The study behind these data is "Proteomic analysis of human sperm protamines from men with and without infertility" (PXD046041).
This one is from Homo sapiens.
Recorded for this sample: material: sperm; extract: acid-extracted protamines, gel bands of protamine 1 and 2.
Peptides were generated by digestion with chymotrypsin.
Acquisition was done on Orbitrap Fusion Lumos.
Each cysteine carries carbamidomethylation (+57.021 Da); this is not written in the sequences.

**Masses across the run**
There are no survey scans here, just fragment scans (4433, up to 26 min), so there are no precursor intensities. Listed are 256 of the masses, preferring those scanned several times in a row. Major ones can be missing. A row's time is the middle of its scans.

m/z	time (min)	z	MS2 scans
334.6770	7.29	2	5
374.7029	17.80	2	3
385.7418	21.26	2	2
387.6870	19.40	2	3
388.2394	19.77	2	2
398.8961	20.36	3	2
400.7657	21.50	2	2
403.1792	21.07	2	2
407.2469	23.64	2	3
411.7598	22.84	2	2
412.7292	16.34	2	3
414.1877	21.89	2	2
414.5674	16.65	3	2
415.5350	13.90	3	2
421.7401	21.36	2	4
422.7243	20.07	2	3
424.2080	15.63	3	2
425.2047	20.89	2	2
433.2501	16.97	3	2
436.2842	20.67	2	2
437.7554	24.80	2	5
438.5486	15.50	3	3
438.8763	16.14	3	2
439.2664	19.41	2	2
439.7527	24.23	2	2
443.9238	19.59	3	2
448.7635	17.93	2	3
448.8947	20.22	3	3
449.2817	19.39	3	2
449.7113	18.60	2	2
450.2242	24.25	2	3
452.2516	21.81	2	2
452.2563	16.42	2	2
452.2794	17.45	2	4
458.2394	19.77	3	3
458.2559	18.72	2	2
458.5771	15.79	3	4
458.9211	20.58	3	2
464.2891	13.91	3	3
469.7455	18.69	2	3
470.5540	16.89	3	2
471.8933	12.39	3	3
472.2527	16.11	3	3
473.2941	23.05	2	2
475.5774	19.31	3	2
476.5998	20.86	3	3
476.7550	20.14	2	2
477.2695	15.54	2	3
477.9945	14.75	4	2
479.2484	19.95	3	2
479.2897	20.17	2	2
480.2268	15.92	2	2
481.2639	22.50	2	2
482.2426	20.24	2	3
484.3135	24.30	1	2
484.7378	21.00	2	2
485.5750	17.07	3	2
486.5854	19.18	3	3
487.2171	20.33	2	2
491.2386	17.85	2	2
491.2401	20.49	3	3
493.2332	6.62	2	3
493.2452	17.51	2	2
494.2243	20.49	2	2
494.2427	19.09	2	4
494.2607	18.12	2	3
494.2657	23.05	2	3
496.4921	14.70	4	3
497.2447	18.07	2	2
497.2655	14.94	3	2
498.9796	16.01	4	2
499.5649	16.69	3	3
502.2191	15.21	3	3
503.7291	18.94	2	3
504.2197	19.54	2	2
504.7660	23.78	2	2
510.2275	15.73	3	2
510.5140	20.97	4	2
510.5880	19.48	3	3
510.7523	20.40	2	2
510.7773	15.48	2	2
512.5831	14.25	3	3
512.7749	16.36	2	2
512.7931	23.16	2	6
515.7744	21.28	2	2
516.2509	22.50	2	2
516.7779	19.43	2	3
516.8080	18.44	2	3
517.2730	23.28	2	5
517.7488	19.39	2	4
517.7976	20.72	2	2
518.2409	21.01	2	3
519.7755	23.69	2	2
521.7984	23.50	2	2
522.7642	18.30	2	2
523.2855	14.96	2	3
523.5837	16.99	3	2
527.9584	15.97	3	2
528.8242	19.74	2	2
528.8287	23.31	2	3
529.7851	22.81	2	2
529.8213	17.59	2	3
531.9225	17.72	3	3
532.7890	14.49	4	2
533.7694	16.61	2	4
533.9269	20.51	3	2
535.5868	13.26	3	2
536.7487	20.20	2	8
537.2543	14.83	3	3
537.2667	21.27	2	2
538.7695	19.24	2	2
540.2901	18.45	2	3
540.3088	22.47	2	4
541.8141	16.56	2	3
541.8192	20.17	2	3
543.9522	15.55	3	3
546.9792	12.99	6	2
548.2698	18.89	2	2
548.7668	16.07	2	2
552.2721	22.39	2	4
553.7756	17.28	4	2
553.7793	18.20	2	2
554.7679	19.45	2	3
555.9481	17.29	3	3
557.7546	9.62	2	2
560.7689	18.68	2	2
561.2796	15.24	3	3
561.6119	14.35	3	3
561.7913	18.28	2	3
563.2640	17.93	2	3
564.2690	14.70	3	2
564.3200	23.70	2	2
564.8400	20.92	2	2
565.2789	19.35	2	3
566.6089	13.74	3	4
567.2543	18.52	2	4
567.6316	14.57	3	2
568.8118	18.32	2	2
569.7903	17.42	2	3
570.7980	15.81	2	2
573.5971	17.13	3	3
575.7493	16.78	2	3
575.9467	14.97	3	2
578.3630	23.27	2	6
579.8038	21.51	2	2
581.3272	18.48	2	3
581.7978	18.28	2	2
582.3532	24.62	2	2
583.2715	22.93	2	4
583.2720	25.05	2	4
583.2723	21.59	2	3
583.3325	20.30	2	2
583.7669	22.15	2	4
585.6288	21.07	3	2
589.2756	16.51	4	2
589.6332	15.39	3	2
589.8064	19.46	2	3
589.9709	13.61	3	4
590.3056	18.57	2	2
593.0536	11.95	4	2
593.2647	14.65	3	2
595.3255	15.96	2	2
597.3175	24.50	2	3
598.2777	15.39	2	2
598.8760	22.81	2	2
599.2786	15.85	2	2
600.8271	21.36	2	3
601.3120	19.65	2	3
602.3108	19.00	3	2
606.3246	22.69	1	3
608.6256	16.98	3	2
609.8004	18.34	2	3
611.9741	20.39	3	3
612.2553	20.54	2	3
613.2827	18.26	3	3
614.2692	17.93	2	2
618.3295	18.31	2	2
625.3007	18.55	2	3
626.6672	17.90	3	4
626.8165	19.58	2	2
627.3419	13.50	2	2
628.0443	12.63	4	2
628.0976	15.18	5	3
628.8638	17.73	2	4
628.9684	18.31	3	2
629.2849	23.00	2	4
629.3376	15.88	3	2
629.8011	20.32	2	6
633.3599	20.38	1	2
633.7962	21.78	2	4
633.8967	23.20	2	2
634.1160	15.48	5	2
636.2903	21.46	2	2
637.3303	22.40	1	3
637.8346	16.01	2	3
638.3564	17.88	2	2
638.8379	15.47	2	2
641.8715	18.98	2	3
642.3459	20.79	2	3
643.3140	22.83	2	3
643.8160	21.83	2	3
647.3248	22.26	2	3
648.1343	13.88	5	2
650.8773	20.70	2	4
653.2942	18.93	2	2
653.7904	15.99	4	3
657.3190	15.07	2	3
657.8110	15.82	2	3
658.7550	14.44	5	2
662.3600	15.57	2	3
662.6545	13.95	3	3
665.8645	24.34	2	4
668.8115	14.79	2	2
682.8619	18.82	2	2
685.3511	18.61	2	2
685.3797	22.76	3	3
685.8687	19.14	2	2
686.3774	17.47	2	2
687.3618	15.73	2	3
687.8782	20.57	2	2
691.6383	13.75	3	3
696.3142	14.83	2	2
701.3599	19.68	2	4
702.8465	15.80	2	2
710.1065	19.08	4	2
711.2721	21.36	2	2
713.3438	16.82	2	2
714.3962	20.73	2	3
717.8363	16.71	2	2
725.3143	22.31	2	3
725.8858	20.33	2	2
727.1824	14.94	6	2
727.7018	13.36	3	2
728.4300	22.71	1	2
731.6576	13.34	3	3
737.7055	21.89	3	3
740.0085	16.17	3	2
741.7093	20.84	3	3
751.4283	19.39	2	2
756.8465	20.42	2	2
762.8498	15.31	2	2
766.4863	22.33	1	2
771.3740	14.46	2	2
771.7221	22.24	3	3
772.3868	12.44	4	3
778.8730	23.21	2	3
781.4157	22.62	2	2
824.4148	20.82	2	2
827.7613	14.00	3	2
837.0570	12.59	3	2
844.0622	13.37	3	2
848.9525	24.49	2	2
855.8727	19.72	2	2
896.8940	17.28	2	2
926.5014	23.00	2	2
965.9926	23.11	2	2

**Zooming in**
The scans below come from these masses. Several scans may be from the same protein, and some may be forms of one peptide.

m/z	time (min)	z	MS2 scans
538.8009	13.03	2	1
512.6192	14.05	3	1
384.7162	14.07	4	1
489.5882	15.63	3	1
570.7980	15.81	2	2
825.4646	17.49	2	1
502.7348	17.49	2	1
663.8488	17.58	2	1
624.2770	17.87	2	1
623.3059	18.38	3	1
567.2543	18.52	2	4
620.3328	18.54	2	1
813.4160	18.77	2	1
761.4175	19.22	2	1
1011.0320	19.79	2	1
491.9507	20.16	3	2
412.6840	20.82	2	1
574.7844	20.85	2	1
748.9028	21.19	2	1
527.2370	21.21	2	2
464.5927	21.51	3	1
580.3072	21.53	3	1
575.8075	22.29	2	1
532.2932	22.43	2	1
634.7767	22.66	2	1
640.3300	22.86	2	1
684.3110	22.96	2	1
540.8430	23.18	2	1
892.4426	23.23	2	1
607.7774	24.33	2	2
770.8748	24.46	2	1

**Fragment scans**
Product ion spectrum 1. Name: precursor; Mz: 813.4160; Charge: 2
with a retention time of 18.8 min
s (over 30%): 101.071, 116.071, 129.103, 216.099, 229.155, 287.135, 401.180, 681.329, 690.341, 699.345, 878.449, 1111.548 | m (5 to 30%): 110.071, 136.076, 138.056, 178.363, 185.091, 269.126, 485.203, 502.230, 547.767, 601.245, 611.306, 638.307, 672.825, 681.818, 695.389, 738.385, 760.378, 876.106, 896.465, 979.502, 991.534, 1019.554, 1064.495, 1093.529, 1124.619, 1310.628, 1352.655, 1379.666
Ion assignments:
y1 +P	116.071
y2 +L	229.155
y10	1124.619
b2 +TN	216.099
b3 +A	287.135
b4 +N	401.180
b5 +T	502.230
b10	1111.548
b13++ +QAS	699.345
b3-H2O	269.126
b5-NH3	485.203
b10-H2O	1093.529
b10-NH3++	547.767
b11-H2O++	611.306
b13-H2O	1379.666
b13-H2O++	690.341
imm Q	101.071
Assignment: TNANTPDRLQQASLP 99%

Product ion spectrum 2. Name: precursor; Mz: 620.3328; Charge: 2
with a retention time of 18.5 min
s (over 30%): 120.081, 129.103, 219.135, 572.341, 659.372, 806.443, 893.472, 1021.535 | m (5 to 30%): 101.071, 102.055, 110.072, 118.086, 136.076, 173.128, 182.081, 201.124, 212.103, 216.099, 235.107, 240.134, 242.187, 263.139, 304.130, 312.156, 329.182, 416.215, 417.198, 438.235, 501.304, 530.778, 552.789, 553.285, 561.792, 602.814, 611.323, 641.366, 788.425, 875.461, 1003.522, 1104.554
Ion assignments:
y1 +V	118.086
y2 +T	219.135
b2 +KL	242.187
b5 +STA	501.304
b6 +A	572.341
b7 +S	659.372
b8 +F	806.443
b9 +S	893.472
b10 +Q	1021.535
b11++ +T	561.792
y2-H2O	201.124
y3-H2O	329.182
y4-H2O	416.215
y4-NH3	417.198
b7-H2O	641.366
b8-H2O	788.425
b9-H2O	875.461
b9-H2O++	438.235
b10-H2O	1003.522
b11-H2O++	552.789
b11-NH3++	553.285
prec-H2O++	611.323
SQ internal	216.099
SF internal	235.107
imm Q	101.071
imm F	120.081
Assignment: KLSTAASFSQTV 99%

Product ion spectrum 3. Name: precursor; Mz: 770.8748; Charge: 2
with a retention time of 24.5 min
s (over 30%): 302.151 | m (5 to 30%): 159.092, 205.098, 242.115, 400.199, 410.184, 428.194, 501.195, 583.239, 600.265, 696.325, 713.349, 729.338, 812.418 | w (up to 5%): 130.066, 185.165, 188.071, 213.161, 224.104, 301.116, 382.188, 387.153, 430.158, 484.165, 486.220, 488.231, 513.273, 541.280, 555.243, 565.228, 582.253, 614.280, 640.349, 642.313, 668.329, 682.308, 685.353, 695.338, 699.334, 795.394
Ion assignments:
y1 +W	205.098
y2 +P	302.151
y3 +W	488.231
y6 +PGS	729.338
b2 +IV	213.161
b5 +NGE	513.273
b6 +E	642.313
b7 +A	713.349
b8 +V	812.418
y5-H2O	614.280
b7-H2O	695.338
b7-NH3	696.325
b8-NH3	795.394
a2	185.165
a7	685.353
PGS-H2O internal	224.104
PGS internal	242.115
NGE internal	301.116
GEEA internal	387.153
PGSW internal	428.194
NGEE internal	430.158
imm W	159.092
Assignment: IVNGEEAVPGSWPW 99%

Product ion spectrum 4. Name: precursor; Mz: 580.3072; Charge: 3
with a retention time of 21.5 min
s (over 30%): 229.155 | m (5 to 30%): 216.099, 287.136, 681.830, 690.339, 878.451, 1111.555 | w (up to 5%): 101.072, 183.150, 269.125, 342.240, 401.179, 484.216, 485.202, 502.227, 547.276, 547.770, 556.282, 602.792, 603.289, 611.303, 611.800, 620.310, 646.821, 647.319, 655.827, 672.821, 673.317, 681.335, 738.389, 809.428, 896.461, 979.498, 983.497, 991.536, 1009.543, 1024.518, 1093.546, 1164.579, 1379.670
Against scan 1, this peptide measures about 113.08 Da heavier. Shared peaks include scan 1's b2, b3, b4, b5 and b10. Shifted by that mass: scan 1's y1 to 229.155 (y2 here), y2 to 342.240 (y3 here).
Ion assignments:
y2 +PL	229.155
y3 +L	342.240
b2 +TN	216.099
b3 +A	287.136
b4 +N	401.179
b5 +T	502.227
b9	983.497
b10 +Q	1111.555
b10++	556.282
b11++ +Q	620.310
b12++ +A	655.827
b3-H2O	269.125
b5-H2O	484.216
b5-NH3	485.202
b10-H2O	1093.546
b10-H2O++	547.276
b10-NH3++	547.770
b11-H2O++	611.303
b11-NH3++	611.800
b12-H2O++	646.821
b12-NH3++	647.319
b13-H2O	1379.670
b13-H2O++	690.339
PDRLQQ internal	738.389
imm Q	101.072
Assignment: TNANTPDRLQQASLPL 99%

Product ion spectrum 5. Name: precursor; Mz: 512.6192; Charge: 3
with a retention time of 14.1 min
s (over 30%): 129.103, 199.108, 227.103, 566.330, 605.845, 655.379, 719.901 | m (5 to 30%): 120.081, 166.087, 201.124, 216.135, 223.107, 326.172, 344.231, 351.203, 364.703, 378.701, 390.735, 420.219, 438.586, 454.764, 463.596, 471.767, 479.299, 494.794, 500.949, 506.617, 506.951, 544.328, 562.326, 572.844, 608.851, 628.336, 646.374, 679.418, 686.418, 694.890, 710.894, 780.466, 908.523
Ion assignments:
y1 +F	166.087
y2 +G	223.107
y3 +K	351.203
y4 +K	479.299
y5 +S	566.330
y6 +I	679.418
y7 +T	780.466
y7++	390.735
y9 +GA	908.523
y9++	454.764
y11++ +SK	562.326
y12++ +S	605.845
y13++ +V	655.379
y14++ +E	719.901
b2 +PE	227.103
b3 +V	326.172
b6 +SSK	628.336
b8++ +GA	378.701
y13-H2O++	646.374
y14-H2O++	710.894
b9-H2O++	420.219
a2	199.108
prec-H2O+++	506.617
IS internal	201.124
SK internal	216.135
SKK internal	344.231
imm F	120.081
prec-H2O+++ 13C	506.951
Assignment: PEVSSKGATISKKGF 99%

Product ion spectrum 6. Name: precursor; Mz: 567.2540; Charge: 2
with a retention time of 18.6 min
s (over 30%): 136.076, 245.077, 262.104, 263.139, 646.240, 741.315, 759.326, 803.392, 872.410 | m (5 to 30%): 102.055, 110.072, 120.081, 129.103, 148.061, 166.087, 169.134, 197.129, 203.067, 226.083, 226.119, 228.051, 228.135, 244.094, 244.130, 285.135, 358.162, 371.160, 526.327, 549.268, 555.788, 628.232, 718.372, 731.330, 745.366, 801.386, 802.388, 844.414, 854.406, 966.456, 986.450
Ion assignments:
y1 +E	148.061
y2 +N	262.104
b2 +HF	285.135
b6	646.240
b7 +L	759.326
b8 +I	872.410
b9 +N	986.450
y2-H2O	244.094
y2-NH3	245.077
y3-NH3	358.162
b6-H2O	628.232
b7-H2O	741.315
b7-H2O++	371.160
b8-H2O	854.406
a7	731.330
a8	844.414
IN internal	228.135
imm E	102.055
imm H	110.072
imm F	120.081
Assignment: HFCGGSLINE 99%

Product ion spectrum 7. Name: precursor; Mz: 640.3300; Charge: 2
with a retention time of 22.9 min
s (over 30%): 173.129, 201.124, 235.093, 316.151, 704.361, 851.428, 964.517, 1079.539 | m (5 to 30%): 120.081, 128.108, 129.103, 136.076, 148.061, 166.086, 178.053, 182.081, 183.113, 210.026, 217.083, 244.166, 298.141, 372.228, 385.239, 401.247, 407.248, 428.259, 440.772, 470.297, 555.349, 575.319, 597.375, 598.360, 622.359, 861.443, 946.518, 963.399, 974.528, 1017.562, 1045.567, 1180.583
Ion assignments:
y1 +E	148.061
y2 +S	235.093
y5 +RIA	575.319
y6 +E	704.361
y7 +F	851.428
y8 +I	964.517
y9 +D	1079.539
y10 +T	1180.583
b2 +VT	201.124
b3 +D	316.151
b7	861.443
b8 +I	974.528
b9 +A	1045.567
y2-H2O	217.083
y8-H2O	946.518
b2-H2O	183.113
b3-H2O	298.141
a2	173.129
imm F	120.081
Assignment: VTDIFERIASE 99%

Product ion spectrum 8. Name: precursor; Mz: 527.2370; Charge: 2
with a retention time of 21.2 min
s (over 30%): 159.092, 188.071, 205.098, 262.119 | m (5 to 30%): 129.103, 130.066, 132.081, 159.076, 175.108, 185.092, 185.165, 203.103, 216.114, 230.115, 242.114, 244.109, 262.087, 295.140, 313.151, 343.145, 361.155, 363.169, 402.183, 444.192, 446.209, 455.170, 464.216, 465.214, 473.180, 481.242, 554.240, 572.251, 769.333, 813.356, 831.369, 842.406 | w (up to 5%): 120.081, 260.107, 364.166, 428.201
Ion assignments:
y1 +W	205.098
y2 +G	262.119
y3 +T	363.169
y4 +T	464.216
b3 +AGT	230.115
y2-H2O	244.109
y4-H2O	446.209
b4-H2O	313.151
b5-H2O	473.180
b6-H2O	572.251
b9-H2O	831.369
GT internal	159.076
TT-CO internal	175.108
TT-H2O internal	185.092
TT internal	203.103
CV internal	260.107
TC internal	262.087
TCV-H2O internal	343.145
TCV internal	361.155
imm W	159.092
Assignment: AGTTCVTTGW 99%

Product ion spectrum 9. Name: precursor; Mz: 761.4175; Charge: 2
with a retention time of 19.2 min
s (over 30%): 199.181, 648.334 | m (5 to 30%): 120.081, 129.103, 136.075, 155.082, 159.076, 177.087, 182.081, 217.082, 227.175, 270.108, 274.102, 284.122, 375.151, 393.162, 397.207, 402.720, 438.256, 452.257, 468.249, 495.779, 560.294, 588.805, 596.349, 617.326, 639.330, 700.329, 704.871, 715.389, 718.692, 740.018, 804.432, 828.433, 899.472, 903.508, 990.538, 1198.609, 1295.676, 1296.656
Ion assignments:
y2 +GT	177.087
y4 +SE	393.162
y7 +HAV	700.329
y8 +K	828.433
y9 +A	899.472
y12 +GEL	1198.609
y13 +P	1295.676
y13++	648.334
y14++ +L	704.871
b2 +LL	227.175
y2-H2O	159.076
y4-H2O	375.151
y13-H2O++	639.330
a2	199.181
PG internal	155.082
SE internal	217.082
SEG internal	274.102
LPGE internal	397.207
PGELA internal	468.249
Assignment: LLPGELAKHAVSEGT 99%

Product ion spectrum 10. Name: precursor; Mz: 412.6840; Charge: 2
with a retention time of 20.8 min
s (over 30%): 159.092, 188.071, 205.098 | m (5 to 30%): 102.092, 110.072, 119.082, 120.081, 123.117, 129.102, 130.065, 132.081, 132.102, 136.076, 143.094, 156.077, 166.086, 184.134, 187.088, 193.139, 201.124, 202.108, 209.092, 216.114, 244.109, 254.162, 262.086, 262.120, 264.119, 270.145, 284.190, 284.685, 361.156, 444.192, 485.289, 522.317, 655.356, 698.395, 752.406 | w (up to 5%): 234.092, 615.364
Ion assignments:
y1 +W	205.098
y2 +G	262.120
b2 +TC	262.086
b3 +V	361.156
y1-H2O	187.088
y2-H2O	244.109
b4-H2O	444.192
a2	234.092
imm W	159.092
Assignment: TCVTTGW 98%

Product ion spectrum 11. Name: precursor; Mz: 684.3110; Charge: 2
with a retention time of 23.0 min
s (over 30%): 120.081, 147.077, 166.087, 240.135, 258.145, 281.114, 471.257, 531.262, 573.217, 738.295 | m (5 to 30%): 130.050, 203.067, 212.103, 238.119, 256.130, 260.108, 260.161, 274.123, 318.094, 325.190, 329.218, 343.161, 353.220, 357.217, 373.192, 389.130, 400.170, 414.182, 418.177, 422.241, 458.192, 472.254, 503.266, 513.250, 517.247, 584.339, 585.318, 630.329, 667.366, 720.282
Ion assignments:
y1 +F	166.087
y2 +D	281.114
y7	738.295
b3 +VSA	258.145
b4 +V	357.217
b5 +C	517.247
b6 +L	630.329
y7-H2O	720.282
b3-H2O	240.135
a4	329.218
PSA-H2O internal	238.119
PSA internal	256.130
SDD internal	318.094
PSAS internal	343.161
VCL internal	373.192
ASDD internal	389.130
SAVC internal	418.177
PSASD internal	458.192
PSASDD internal	573.217
imm F	120.081
Assignment: VSAVCLPSASDDF 99%

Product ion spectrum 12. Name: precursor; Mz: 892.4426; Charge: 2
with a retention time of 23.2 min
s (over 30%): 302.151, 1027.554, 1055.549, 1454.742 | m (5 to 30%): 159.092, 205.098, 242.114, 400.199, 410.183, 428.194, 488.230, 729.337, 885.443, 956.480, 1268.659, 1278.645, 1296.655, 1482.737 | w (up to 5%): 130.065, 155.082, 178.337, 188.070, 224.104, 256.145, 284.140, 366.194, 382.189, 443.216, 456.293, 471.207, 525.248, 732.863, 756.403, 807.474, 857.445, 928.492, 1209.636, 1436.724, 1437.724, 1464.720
Compared with scan 3, this peptide measures about 243.14 Da heavier. Recurring here: that scan's y1, y2, y3 and y6. Shifted by that mass: that scan's b2 to 456.293 (b4 here), b5 to 756.403 (b7 here), b6 to 885.443 (b8 here), b7 to 956.480 (b9 here), b8 to 1055.549 (b10 here).
Ion assignments:
y1 +W	205.098
y2 +P	302.151
y3 +W	488.230
y6 +PGS	729.337
b4	456.293
b7 +NGE	756.403
b8 +E	885.443
b9 +A	956.480
b10 +V	1055.549
b13 +PGS	1296.655
b14 +W	1482.737
y2-H2O	284.140
b13-H2O	1278.645
b14-H2O	1464.720
b14-H2O++	732.863
a8	857.445
a9	928.492
a10	1027.554
a13	1268.659
a14	1454.742
PG internal	155.082
PGS-H2O internal	224.104
PGS internal	242.114
PGSW internal	428.194
PGSWP internal	525.248
imm W	159.092
Assignment: SRIVNGEEAVPGSWPW 99%

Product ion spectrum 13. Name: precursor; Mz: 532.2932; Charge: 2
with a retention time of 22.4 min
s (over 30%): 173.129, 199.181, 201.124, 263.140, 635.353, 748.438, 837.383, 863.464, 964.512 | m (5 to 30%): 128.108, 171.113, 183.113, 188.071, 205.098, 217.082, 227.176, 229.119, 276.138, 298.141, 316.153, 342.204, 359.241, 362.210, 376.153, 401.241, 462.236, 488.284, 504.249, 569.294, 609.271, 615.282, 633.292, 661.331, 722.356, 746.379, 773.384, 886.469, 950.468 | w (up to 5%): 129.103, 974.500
Against scan 7, the neutral mass is about 216.07 Da lighter. Recurring here: that scan's b2 and b3. Moved by the same mass: scan 7's y5 to 359.241 (y3 here), y6 to 488.284 (y4 here), y7 to 635.353 (y5 here), y8 to 748.438 (y6 here), y9 to 863.464 (y7 here).
Ion assignments:
y3 +RIA	359.241
y4 +E	488.284
y5 +F	635.353
y6 +I	748.438
y7 +D	863.464
y8 +T	964.512
b2 +VT	201.124
b3 +D	316.153
b2-H2O	183.113
b3-H2O	298.141
a2	173.129
TD internal	217.082
DI internal	229.119
Assignment: VTDIFERIA 99%

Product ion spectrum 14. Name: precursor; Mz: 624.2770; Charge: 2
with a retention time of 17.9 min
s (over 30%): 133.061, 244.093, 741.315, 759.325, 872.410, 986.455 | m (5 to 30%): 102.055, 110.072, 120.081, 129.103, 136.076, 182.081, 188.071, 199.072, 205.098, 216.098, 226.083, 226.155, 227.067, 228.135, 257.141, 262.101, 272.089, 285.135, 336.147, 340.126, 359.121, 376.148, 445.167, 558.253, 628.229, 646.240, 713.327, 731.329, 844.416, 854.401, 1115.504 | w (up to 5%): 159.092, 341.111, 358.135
Relative to scan 6, this peptide measures about 114.05 Da heavier. Shared peaks include that scan's b2, b6, b7, b8 and b9. Moved by the same mass: scan 6's y1 to 262.101 (y2 here), y2 to 376.148 (y3 here).
Ion assignments:
y1 +N	133.061
y2 +E	262.101
y3 +N	376.148
b2 +HF	285.135
b3 +C	445.167
b6 +GGS	646.240
b7 +L	759.325
b8 +I	872.410
b9 +N	986.455
b10 +E	1115.504
b10++	558.253
y2-H2O	244.093
y3-H2O	358.135
y3-NH3	359.121
b6-H2O	628.229
b7-H2O	741.315
b8-H2O	854.401
a2	257.141
a7	731.329
a8	844.416
IN internal	228.135
imm E	102.055
imm H	110.072
imm F	120.081
Assignment: HFCGGSLINEN 99%

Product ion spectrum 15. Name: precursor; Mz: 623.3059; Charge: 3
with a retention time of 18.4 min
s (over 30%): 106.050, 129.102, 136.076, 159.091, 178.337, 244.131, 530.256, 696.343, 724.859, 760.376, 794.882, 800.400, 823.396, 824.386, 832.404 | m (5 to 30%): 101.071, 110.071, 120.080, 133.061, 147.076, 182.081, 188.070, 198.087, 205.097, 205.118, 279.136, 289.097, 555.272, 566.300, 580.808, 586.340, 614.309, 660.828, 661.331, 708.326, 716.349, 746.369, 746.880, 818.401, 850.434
Ion assignments:
y1 +S	106.050
y2 +V	205.118
b5	586.340
b10++	580.808
b11++ +C	660.828
b12++ +A	696.343
b13++ +G	724.859
b14++ +A	760.376
b16++ +SG	832.404
y3-H2O	244.131
y7-H2O	530.256
b13-NH3++	716.349
b15-H2O++	794.882
b16-H2O++	823.396
CAG internal	289.097
imm W	159.091
b11++ 13C	661.331
Assignment: WGTKIKDAM[Oxidation]ICAGASGVS 90%

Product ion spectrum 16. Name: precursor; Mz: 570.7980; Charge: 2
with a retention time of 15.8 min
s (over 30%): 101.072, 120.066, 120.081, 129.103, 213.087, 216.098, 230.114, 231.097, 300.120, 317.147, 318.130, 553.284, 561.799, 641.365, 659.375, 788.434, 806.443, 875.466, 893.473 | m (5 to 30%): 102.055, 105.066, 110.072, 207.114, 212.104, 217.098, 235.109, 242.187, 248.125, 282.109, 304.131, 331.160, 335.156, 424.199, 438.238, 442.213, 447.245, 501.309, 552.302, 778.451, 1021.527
Compared with scan 2, the neutral mass is about 99.07 Da lighter. The peaks in common include that scan's b2, b5, b7, b8, b9 and b10. Shifted by that mass: that scan's y2 to 120.066 (y1 here).
Ion assignments:
y1 +T	120.066
y2 +Q	248.125
y3 +S	335.156
b2 +KL	242.187
b5 +STA	501.309
b7 +AS	659.375
b8 +F	806.443
b9 +S	893.473
b9++	447.245
b10 +Q	1021.527
y1-H2O	102.055
y2-H2O	230.114
y2-NH3	231.097
y3-H2O	317.147
y3-NH3	318.130
b7-H2O	641.365
b8-H2O	788.434
b9-H2O	875.466
b9-H2O++	438.238
a8	778.451
prec-H2O++	561.799
SF-CO internal	207.114
SQ internal	216.098
SF-H2O internal	217.098
SF internal	235.109
STAA internal	331.160
imm Q	101.072
imm F	120.081
Assignment: KLSTAASFSQT 99%

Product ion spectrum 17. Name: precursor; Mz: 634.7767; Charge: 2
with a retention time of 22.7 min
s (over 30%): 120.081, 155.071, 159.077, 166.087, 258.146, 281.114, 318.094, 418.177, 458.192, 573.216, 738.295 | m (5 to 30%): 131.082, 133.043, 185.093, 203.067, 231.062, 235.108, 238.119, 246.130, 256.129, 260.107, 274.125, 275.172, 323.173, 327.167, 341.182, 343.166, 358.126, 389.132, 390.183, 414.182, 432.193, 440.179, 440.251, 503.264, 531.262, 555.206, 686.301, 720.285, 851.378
Relative to scan 11, the neutral mass is about 99.07 Da lighter. Recurring here: scan 11's y1, y2 and y7. Shifted by that mass: scan 11's b3 to 159.077 (b2 here), b4 to 258.146 (b3 here), b5 to 418.177 (b4 here), b6 to 531.262 (b5 here).
Ion assignments:
y1 +F	166.087
y2 +D	281.114
y7	738.295
y8 +L	851.378
b2 +SA	159.077
b3 +V	258.146
b4 +C	418.177
b5 +L	531.262
y7-H2O	720.285
a2	131.082
a4	390.183
a5	503.264
PS internal	185.093
SD internal	203.067
DD internal	231.062
PSA-H2O internal	238.119
CL-CO internal	246.130
PSA internal	256.129
VC internal	260.107
CL internal	274.125
SDD internal	318.094
ASDD internal	389.132
PSASD internal	458.192
PSASDD internal	573.216
imm F	120.081
imm C(cam)	133.043
Assignment: SAVCLPSASDDF 99%

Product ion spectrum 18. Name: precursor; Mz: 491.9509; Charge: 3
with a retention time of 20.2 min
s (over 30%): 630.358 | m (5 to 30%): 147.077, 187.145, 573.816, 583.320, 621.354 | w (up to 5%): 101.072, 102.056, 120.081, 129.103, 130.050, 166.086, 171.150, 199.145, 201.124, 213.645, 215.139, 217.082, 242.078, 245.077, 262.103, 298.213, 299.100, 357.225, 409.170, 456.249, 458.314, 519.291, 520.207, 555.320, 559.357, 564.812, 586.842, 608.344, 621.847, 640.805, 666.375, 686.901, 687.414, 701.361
Ion assignments:
y4	458.314
y5 +T	559.357
y6 +Q	687.414
y10++	586.842
y11++ +S	630.358
y12++ +I	686.901
b2 +TI	215.139
y11-H2O++	621.354
y11-NH3++	621.847
a2	187.145
IS internal	201.124
imm Q	101.072
imm E	102.056
Assignment: TISSREIQTAVRL 99%

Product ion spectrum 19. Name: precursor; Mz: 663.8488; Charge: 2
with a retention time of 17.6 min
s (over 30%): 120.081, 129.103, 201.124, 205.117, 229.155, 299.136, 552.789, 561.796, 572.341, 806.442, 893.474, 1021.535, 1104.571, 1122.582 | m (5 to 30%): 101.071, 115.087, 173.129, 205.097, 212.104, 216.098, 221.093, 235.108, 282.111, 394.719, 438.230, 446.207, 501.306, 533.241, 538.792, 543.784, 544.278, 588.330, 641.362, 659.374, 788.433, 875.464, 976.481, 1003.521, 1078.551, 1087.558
Against scan 2, the neutral mass is about 87.03 Da heavier. The peaks in common include that scan's b5, b6, b7, b8, b9, b10 and b11++. Moved by the same mass: that scan's y1 to 205.117 (y2 here).
Ion assignments:
y2 +VS	205.117
b5	501.306
b6 +A	572.341
b7 +S	659.374
b8 +F	806.442
b9 +S	893.474
b10 +Q	1021.535
b11 +T	1122.582
b11++	561.796
b7-H2O	641.362
b8-H2O	788.433
b8-H2O++	394.719
b9-H2O	875.464
b10-H2O	1003.521
b11-H2O	1104.571
b11-H2O++	552.789
LS-CO internal	173.129
LS internal	201.124
SQ internal	216.098
SF internal	235.108
imm Q	101.071
imm F	120.081
Assignment: KLSTAASFSQTVS 99%

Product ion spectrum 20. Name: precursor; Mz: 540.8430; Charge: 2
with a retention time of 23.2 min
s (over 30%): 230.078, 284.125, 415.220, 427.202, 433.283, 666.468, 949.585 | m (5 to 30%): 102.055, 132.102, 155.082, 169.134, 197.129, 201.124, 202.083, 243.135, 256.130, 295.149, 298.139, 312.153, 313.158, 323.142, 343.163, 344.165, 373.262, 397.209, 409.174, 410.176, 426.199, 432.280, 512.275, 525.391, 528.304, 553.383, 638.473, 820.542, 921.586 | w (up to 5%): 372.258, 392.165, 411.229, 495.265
Ion assignments:
y1 +L	132.102
y4 +PGE	415.220
y5 +L	528.304
b5	553.383
b6 +L	666.468
b8 +PG	820.542
b9 +E	949.585
y2-H2O	243.135
y4-H2O	397.209
b7-H2O++	373.262
a5	525.391
a6	638.473
a9	921.586
PGE internal	284.125
imm E	102.055
Assignment: AVRLLLPGEL 90%

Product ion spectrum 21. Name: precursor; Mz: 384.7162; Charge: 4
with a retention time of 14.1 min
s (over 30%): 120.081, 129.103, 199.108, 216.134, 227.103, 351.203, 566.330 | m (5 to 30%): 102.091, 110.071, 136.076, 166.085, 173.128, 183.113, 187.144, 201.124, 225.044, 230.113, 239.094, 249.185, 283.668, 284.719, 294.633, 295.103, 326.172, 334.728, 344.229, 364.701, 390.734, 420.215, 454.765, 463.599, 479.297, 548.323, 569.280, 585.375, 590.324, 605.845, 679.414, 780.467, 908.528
Same neutral mass as scan 5, at another charge and at about the same time. Shared peaks include that scan's y4, y5, y6, y7, y7++, y9, y9++ and y12++.
Ion assignments:
y1 +F	166.085
y3 +KG	351.203
y4 +K	479.297
y5 +S	566.330
y5++	283.668
y6 +I	679.414
y7 +T	780.467
y7++	390.734
y9 +GA	908.528
y9++	454.765
y12++ +SSK	605.845
b2 +PE	227.103
b3 +V	326.172
y5-H2O	548.323
b9-H2O++	420.215
a2	199.108
IS-CO internal	173.128
IS-H2O internal	183.113
IS internal	201.124
SK internal	216.134
GAT internal	230.113
SKK internal	344.229
imm F	120.081
Assignment: PEVSSKGATISKKGF 99%

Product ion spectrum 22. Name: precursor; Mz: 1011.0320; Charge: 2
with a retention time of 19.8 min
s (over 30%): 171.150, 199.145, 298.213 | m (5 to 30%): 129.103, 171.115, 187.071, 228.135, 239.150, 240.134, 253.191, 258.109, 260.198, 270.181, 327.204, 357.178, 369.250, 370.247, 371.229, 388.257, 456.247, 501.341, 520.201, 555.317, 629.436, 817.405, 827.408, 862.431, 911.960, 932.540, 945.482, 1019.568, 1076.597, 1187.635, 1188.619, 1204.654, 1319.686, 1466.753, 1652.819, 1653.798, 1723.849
Ion assignments:
y2 +KL	260.198
y3 +Q	388.257
y4 +I	501.341
y5 +K	629.436
y8 +SSE	932.540
y9 +S	1019.568
y10 +G	1076.597
y11 +Q	1204.654
y12 +D	1319.686
y13 +F	1466.753
y15 +GE	1652.819
y16 +A	1723.849
y16++	862.431
y17++ +V	911.960
b2 +VV	199.145
b3 +V	298.213
b4 +A	369.250
b6 +GE	555.317
b8 +FD	817.405
y3-H2O	370.247
y3-NH3	371.229
y11-NH3	1187.635
a2	171.150
VA internal	171.115
GE internal	187.071
VAG internal	228.135
AGE internal	258.109
VVA internal	270.181
VVAG internal	327.204
VAGE internal	357.178
EFDQ internal	520.201
Assignment: VVVAGEFDQGSSSEKIQKL 99%

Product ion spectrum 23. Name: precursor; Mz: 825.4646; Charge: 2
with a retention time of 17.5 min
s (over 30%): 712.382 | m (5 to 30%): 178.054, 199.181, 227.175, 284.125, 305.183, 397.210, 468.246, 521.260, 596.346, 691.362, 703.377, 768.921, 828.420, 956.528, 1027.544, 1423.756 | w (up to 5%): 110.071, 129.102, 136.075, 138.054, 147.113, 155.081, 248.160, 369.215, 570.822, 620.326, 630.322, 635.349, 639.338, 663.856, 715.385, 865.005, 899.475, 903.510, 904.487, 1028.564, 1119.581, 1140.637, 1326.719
Relative to scan 9, the neutral mass is about 128.09 Da heavier. Recurring here: scan 9's b2. Shifted by that mass: scan 9's y2 to 305.183 (y3 here), y4 to 521.260 (y5 here), y7 to 828.420 (y8 here), y8 to 956.528 (y9 here), y9 to 1027.544 (y10 here).
Ion assignments:
y1 +K	147.113
y2 +T	248.160
y3 +G	305.183
y5 +SE	521.260
y6 +V	620.326
y7 +A	691.362
y8 +H	828.420
y9 +K	956.528
y10 +A	1027.544
y11 +L	1140.637
y11++	570.822
y12++ +E	635.349
y13 +G	1326.719
y13++	663.856
y14 +P	1423.756
y14++	712.382
y15++ +L	768.921
b2 +LL	227.175
y1-H2O	129.102
y14-H2O++	703.377
a2	199.181
PG internal	155.081
PGE internal	284.125
LPGE internal	397.210
PGELA internal	468.246
imm H	110.071
Assignment: LLPGELAKHAVSEGTK 99%

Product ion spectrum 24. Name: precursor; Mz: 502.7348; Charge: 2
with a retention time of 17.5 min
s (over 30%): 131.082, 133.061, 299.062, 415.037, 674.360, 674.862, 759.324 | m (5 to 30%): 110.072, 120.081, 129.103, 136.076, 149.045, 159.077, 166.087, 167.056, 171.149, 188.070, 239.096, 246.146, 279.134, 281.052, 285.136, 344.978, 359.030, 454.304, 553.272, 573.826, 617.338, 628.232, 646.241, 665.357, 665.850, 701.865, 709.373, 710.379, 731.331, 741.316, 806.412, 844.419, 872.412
Compared with scan 6, this peptide measures about 129.04 Da lighter. Shared peaks include scan 6's b2, b6, b7 and b8. Moved by the same mass: that scan's y2 to 133.061 (y1 here).
Ion assignments:
y1 +N	133.061
y2 +I	246.146
b2 +HF	285.136
b6	646.241
b7 +L	759.324
b8 +I	872.412
b6-H2O	628.232
b7-H2O	741.316
a7	731.331
a8	844.419
imm H	110.072
imm F	120.081
Assignment: HFCGGSLIN 99%

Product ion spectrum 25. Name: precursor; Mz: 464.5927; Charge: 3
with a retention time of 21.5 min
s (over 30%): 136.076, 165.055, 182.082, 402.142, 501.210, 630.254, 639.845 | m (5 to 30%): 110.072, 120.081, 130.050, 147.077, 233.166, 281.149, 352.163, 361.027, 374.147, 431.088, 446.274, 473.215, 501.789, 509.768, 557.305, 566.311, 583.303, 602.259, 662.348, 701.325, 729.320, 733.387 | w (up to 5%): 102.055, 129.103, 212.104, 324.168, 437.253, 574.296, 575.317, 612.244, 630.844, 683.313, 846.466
Ion assignments:
y4	446.274
y5 +E	575.317
y6 +S	662.348
y7 +A	733.387
y8 +I	846.466
y9++ +R	501.789
y10++ +E	566.311
y11++ +F	639.845
b11++	630.844
y5-H2O	557.305
a2	233.166
imm E	102.055
imm F	120.081
Assignment: IFERIASEASRL 99%

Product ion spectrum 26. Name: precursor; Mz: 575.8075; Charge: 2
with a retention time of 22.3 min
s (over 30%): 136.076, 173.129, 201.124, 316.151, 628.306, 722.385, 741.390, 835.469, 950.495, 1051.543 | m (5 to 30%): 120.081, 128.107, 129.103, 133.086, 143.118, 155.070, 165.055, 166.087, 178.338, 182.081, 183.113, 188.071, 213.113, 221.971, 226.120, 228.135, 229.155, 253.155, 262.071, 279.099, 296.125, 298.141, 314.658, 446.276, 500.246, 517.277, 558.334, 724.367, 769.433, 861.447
Against scan 13, the neutral mass is about 87.03 Da heavier. Shared peaks include that scan's b2 and b3. Moved by the same mass: that scan's y3 to 446.276 (y4 here), y5 to 722.385 (y6 here), y6 to 835.469 (y7 here), y7 to 950.495 (y8 here), y8 to 1051.543 (y9 here).
Ion assignments:
y4	446.276
y6 +FE	722.385
y7 +I	835.469
y8 +D	950.495
y9 +T	1051.543
b2 +VT	201.124
b3 +D	316.151
b7	861.447
b2-H2O	183.113
b3-H2O	298.141
a2	173.129
imm F	120.081
Assignment: VTDIFERIAS 99%

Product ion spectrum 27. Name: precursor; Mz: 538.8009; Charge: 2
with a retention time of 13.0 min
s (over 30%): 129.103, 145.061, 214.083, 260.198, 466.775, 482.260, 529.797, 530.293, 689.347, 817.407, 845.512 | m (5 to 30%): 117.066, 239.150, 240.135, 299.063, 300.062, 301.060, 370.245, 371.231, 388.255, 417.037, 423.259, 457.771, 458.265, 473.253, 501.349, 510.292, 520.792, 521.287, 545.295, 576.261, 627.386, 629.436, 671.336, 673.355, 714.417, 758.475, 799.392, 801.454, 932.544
Against scan 22, this peptide measures about 944.46 Da lighter. Shared peaks include that scan's y2, y3, y5 and y8.
Ion assignments:
y2 +KL	260.198
y3 +Q	388.255
y5 +KI	629.436
y6 +E	758.475
y7 +S	845.512
y7++	423.259
y8 +S	932.544
y8++	466.775
y9++ +S	510.292
b2 +GS	145.061
b6	576.261
b7 +I	689.347
b8 +Q	817.407
b9++ +K	473.253
y3-H2O	370.245
y3-NH3	371.231
y8-H2O++	457.771
y8-NH3++	458.265
b3-H2O	214.083
b7-H2O	671.336
b8-H2O	799.392
a2	117.066
prec-H2O++	529.797
prec-NH3++	530.293
Assignment: GSSSEKIQKL 99%

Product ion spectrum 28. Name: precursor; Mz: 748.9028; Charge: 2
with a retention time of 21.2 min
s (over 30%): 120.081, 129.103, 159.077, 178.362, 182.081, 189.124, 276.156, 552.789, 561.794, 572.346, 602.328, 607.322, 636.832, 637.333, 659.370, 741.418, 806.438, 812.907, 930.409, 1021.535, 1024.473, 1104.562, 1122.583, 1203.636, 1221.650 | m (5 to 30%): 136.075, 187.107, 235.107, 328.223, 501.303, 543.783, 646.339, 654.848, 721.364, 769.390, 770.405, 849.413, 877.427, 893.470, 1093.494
Against scan 19, this peptide measures about 170.11 Da heavier. The peaks in common include that scan's b5, b6, b7, b8, b9, b10, b11 and b11++.
Ion assignments:
y2 +AV	189.124
y3 +S	276.156
b5	501.303
b6 +A	572.346
b7 +S	659.370
b8 +F	806.438
b9 +S	893.470
b10 +Q	1021.535
b11 +T	1122.583
b11++	561.794
b12 +V	1221.650
b13++ +S	654.848
b11-H2O	1104.562
b11-H2O++	552.789
b12-H2O	1203.636
b12-H2O++	602.328
b13-NH3++	646.339
AS internal	159.077
VS internal	187.107
SF internal	235.107
imm F	120.081
Assignment: KLSTAASFSQTVSAV 99%

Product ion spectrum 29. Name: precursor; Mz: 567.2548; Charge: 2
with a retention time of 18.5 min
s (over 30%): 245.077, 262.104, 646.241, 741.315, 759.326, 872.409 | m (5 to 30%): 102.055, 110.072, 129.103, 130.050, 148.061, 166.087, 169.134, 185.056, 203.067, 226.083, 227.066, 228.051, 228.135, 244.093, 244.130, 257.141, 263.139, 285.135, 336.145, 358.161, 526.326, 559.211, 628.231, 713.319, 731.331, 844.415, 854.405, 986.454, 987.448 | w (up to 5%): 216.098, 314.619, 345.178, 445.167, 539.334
Same precursor as scan 6 and at about the same time. Shared peaks include that scan's b2, b6, b7, b8, b9, y1 and y2.
Ion assignments:
y1 +E	148.061
y2 +N	262.104
b2 +HF	285.135
b3 +C	445.167
b5 +GG	559.211
b6 +S	646.241
b7 +L	759.326
b8 +I	872.409
b9 +N	986.454
y1-H2O	130.050
y2-H2O	244.093
y2-NH3	245.077
y3-NH3	358.161
b6-H2O	628.231
b6-H2O++	314.619
b7-H2O	741.315
b8-H2O	854.405
a2	257.141
a7	731.331
a8	844.415
IN internal	228.135
imm E	102.055
imm H	110.072
Assignment: HFCGGSLINE 99%

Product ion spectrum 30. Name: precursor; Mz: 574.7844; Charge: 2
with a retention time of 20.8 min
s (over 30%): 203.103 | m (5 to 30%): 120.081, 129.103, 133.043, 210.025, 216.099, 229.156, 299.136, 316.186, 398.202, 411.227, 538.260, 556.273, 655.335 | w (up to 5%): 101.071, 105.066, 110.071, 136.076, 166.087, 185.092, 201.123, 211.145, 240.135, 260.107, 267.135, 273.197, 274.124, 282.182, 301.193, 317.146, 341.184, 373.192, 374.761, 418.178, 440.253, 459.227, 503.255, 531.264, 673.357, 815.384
Ion assignments:
y2 +PS	203.103
y3 +L	316.186
b2 +SQ	216.099
b3 +T	317.146
b5 +VS	503.255
b7 +AV	673.357
y2-H2O	185.092
b3-H2O	299.136
b4-H2O	398.202
b6-H2O	556.273
b7-H2O	655.335
b8-H2O	815.384
TV internal	201.123
LP internal	211.145
VC internal	260.107
CL internal	274.124
VCL internal	373.192
SAVC internal	418.178
imm Q	101.071
imm C(cam)	133.043
Assignment: SQTVSAVCLPS 99%

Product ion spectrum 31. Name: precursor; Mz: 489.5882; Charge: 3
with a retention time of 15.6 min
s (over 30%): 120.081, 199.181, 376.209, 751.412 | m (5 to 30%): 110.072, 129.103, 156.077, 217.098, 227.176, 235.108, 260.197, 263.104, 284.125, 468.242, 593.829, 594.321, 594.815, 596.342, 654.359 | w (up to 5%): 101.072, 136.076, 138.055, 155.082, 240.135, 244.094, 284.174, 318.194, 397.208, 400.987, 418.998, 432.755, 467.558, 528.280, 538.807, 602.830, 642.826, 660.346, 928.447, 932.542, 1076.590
Against scan 22, the neutral mass is about 554.31 Da lighter. Shared peaks include that scan's y2, y8 and y10. Moved by the same mass: scan 22's b8 to 263.104 (b2 here).
Ion assignments:
y2 +KL	260.197
y8	932.542
y10 +GS	1076.590
y10++	538.807
y11++ +Q	602.830
y12++ +D	660.346
b2 +FD	263.104
y11-H2O++	593.829
y11-NH3++	594.321
a2	235.108
imm Q	101.072
imm F	120.081
Assignment: FDQGSSSEKIQKL 90%

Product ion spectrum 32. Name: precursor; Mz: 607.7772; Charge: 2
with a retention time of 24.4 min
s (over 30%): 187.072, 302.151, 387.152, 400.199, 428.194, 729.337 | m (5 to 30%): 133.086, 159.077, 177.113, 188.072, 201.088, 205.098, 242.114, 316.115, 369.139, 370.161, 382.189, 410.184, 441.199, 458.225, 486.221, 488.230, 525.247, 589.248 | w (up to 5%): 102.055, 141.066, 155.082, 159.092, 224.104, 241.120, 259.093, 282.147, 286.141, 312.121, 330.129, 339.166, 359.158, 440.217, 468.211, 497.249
Compared with scan 3, the neutral mass is about 326.20 Da lighter. The peaks in common include that scan's y1, y2, y3 and y6. Moved by the same mass: that scan's b5 to 187.072 (b2 here), b6 to 316.115 (b3 here), b7 to 387.152 (b4 here), b8 to 486.221 (b5 here).
Ion assignments:
y1 +W	205.098
y2 +P	302.151
y3 +W	488.230
y6 +PGS	729.337
b2 +GE	187.072
b3 +E	316.115
b4 +A	387.152
b5 +V	486.221
b4-H2O	369.139
b5-H2O	468.211
a2	159.077
a4	359.158
a5	458.225
PG internal	155.082
EA internal	201.088
PGS-H2O internal	224.104
PGS internal	242.114
EE internal	259.093
EEA-H2O internal	312.121
EEA internal	330.129
PGSW internal	428.194
PGSWP internal	525.247
imm E	102.055
imm W	159.092
Assignment: GEEAVPGSWPW 99%

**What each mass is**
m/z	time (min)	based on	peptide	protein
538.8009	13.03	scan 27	GSSSEKIQKL	Chymotrypsinogen A (P00766) of Bos taurus, a contaminant
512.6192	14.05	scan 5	PEVSSKGATISKKGF	H2BC1
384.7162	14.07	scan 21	PEVSSKGATISKKGF	H2BC1
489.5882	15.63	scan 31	FDQGSSSEKIQKL	Chymotrypsinogen A (P00766) of Bos taurus, a contaminant
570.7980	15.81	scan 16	KLSTAASFSQT	Chymotrypsinogen A (P00766) of Bos taurus, a contaminant
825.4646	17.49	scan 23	LLPGELAKHAVSEGTK	H2BC1 (or a close relative)
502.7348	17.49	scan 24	HFCGGSLIN	Chymotrypsinogen A (P00766) of Bos taurus, a contaminant
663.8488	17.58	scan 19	KLSTAASFSQTVS	Chymotrypsinogen A (P00766) of Bos taurus, a contaminant
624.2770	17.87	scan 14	HFCGGSLINEN	Chymotrypsinogen A (P00766) of Bos taurus, a contaminant
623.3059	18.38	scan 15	WGTKIKDAM[Oxidation]ICAGASGVS	Chymotrypsinogen A (P00766) of Bos taurus, a contaminant
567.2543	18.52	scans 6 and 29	HFCGGSLINE	Chymotrypsinogen A (P00766) of Bos taurus, a contaminant
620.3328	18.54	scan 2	KLSTAASFSQTV	Chymotrypsinogen A (P00766) of Bos taurus, a contaminant
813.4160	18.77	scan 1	TNANTPDRLQQASLP	Chymotrypsinogen A (P00766) of Bos taurus, a contaminant
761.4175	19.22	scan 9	LLPGELAKHAVSEGT	H2BC1 (or a close relative)
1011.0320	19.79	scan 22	VVVAGEFDQGSSSEKIQKL	Chymotrypsinogen A (P00766) of Bos taurus, a contaminant
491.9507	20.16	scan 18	TISSREIQTAVRL	H2BC1
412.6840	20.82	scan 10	TCVTTGW	Chymotrypsinogen A (P00766) of Bos taurus, a contaminant
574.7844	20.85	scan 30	SQTVSAVCLPS	Chymotrypsinogen A (P00766) of Bos taurus (or a close relative), a contaminant
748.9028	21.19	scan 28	KLSTAASFSQTVSAV	Chymotrypsinogen A (P00766) of Bos taurus, a contaminant
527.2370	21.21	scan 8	AGTTCVTTGW	Chymotrypsinogen A (P00766) of Bos taurus, a contaminant
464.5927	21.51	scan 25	IFERIASEASRL	H2BC1 (or a close relative)
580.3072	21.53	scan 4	TNANTPDRLQQASLPL	Chymotrypsinogen A (P00766) of Bos taurus, a contaminant
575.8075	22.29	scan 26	VTDIFERIAS	H2BC1
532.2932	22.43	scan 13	VTDIFERIA	H2BC1
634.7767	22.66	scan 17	SAVCLPSASDDF	Chymotrypsinogen A (P00766) of Bos taurus, a contaminant
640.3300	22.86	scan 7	VTDIFERIASE	H2BC1
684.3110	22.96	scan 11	VSAVCLPSASDDF	Chymotrypsinogen A (P00766) of Bos taurus, a contaminant
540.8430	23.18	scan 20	AVRLLLPGEL	H2BC1 (or a close relative)
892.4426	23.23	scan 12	SRIVNGEEAVPGSWPW	Chymotrypsinogen A (P00766) of Bos taurus, a contaminant
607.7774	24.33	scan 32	GEEAVPGSWPW	Chymotrypsinogen A (P00766) of Bos taurus, a contaminant
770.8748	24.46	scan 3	IVNGEEAVPGSWPW	Chymotrypsinogen A (P00766) of Bos taurus, a contaminant

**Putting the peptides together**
- Scans 1, 2, 3, 4, 6, 8, 10, 11, 12, 14, 15, 16, 17, 19, 22, 24, 27, 28, 29, 30, 31 and 32: 21 peptides of Chymotrypsinogen A (P00766, Bos taurus), a common contaminant. These scans cover residues 14-29, 40-50, 65-83, 107-130, 132-141, 147-162 and 172-189 of its 245 residues. 1 of the peptides could also come from a close relative.
- Scans 5, 7, 9, 13, 18, 20, 21, 23, 25 and 26: 9 peptides of Histone H2B type 1-A (H2BC1, Q96A08). These scans cover residues 2-16, 68-82 and 90-118 of its 127 residues. 4 of the peptides could also come from a close relative.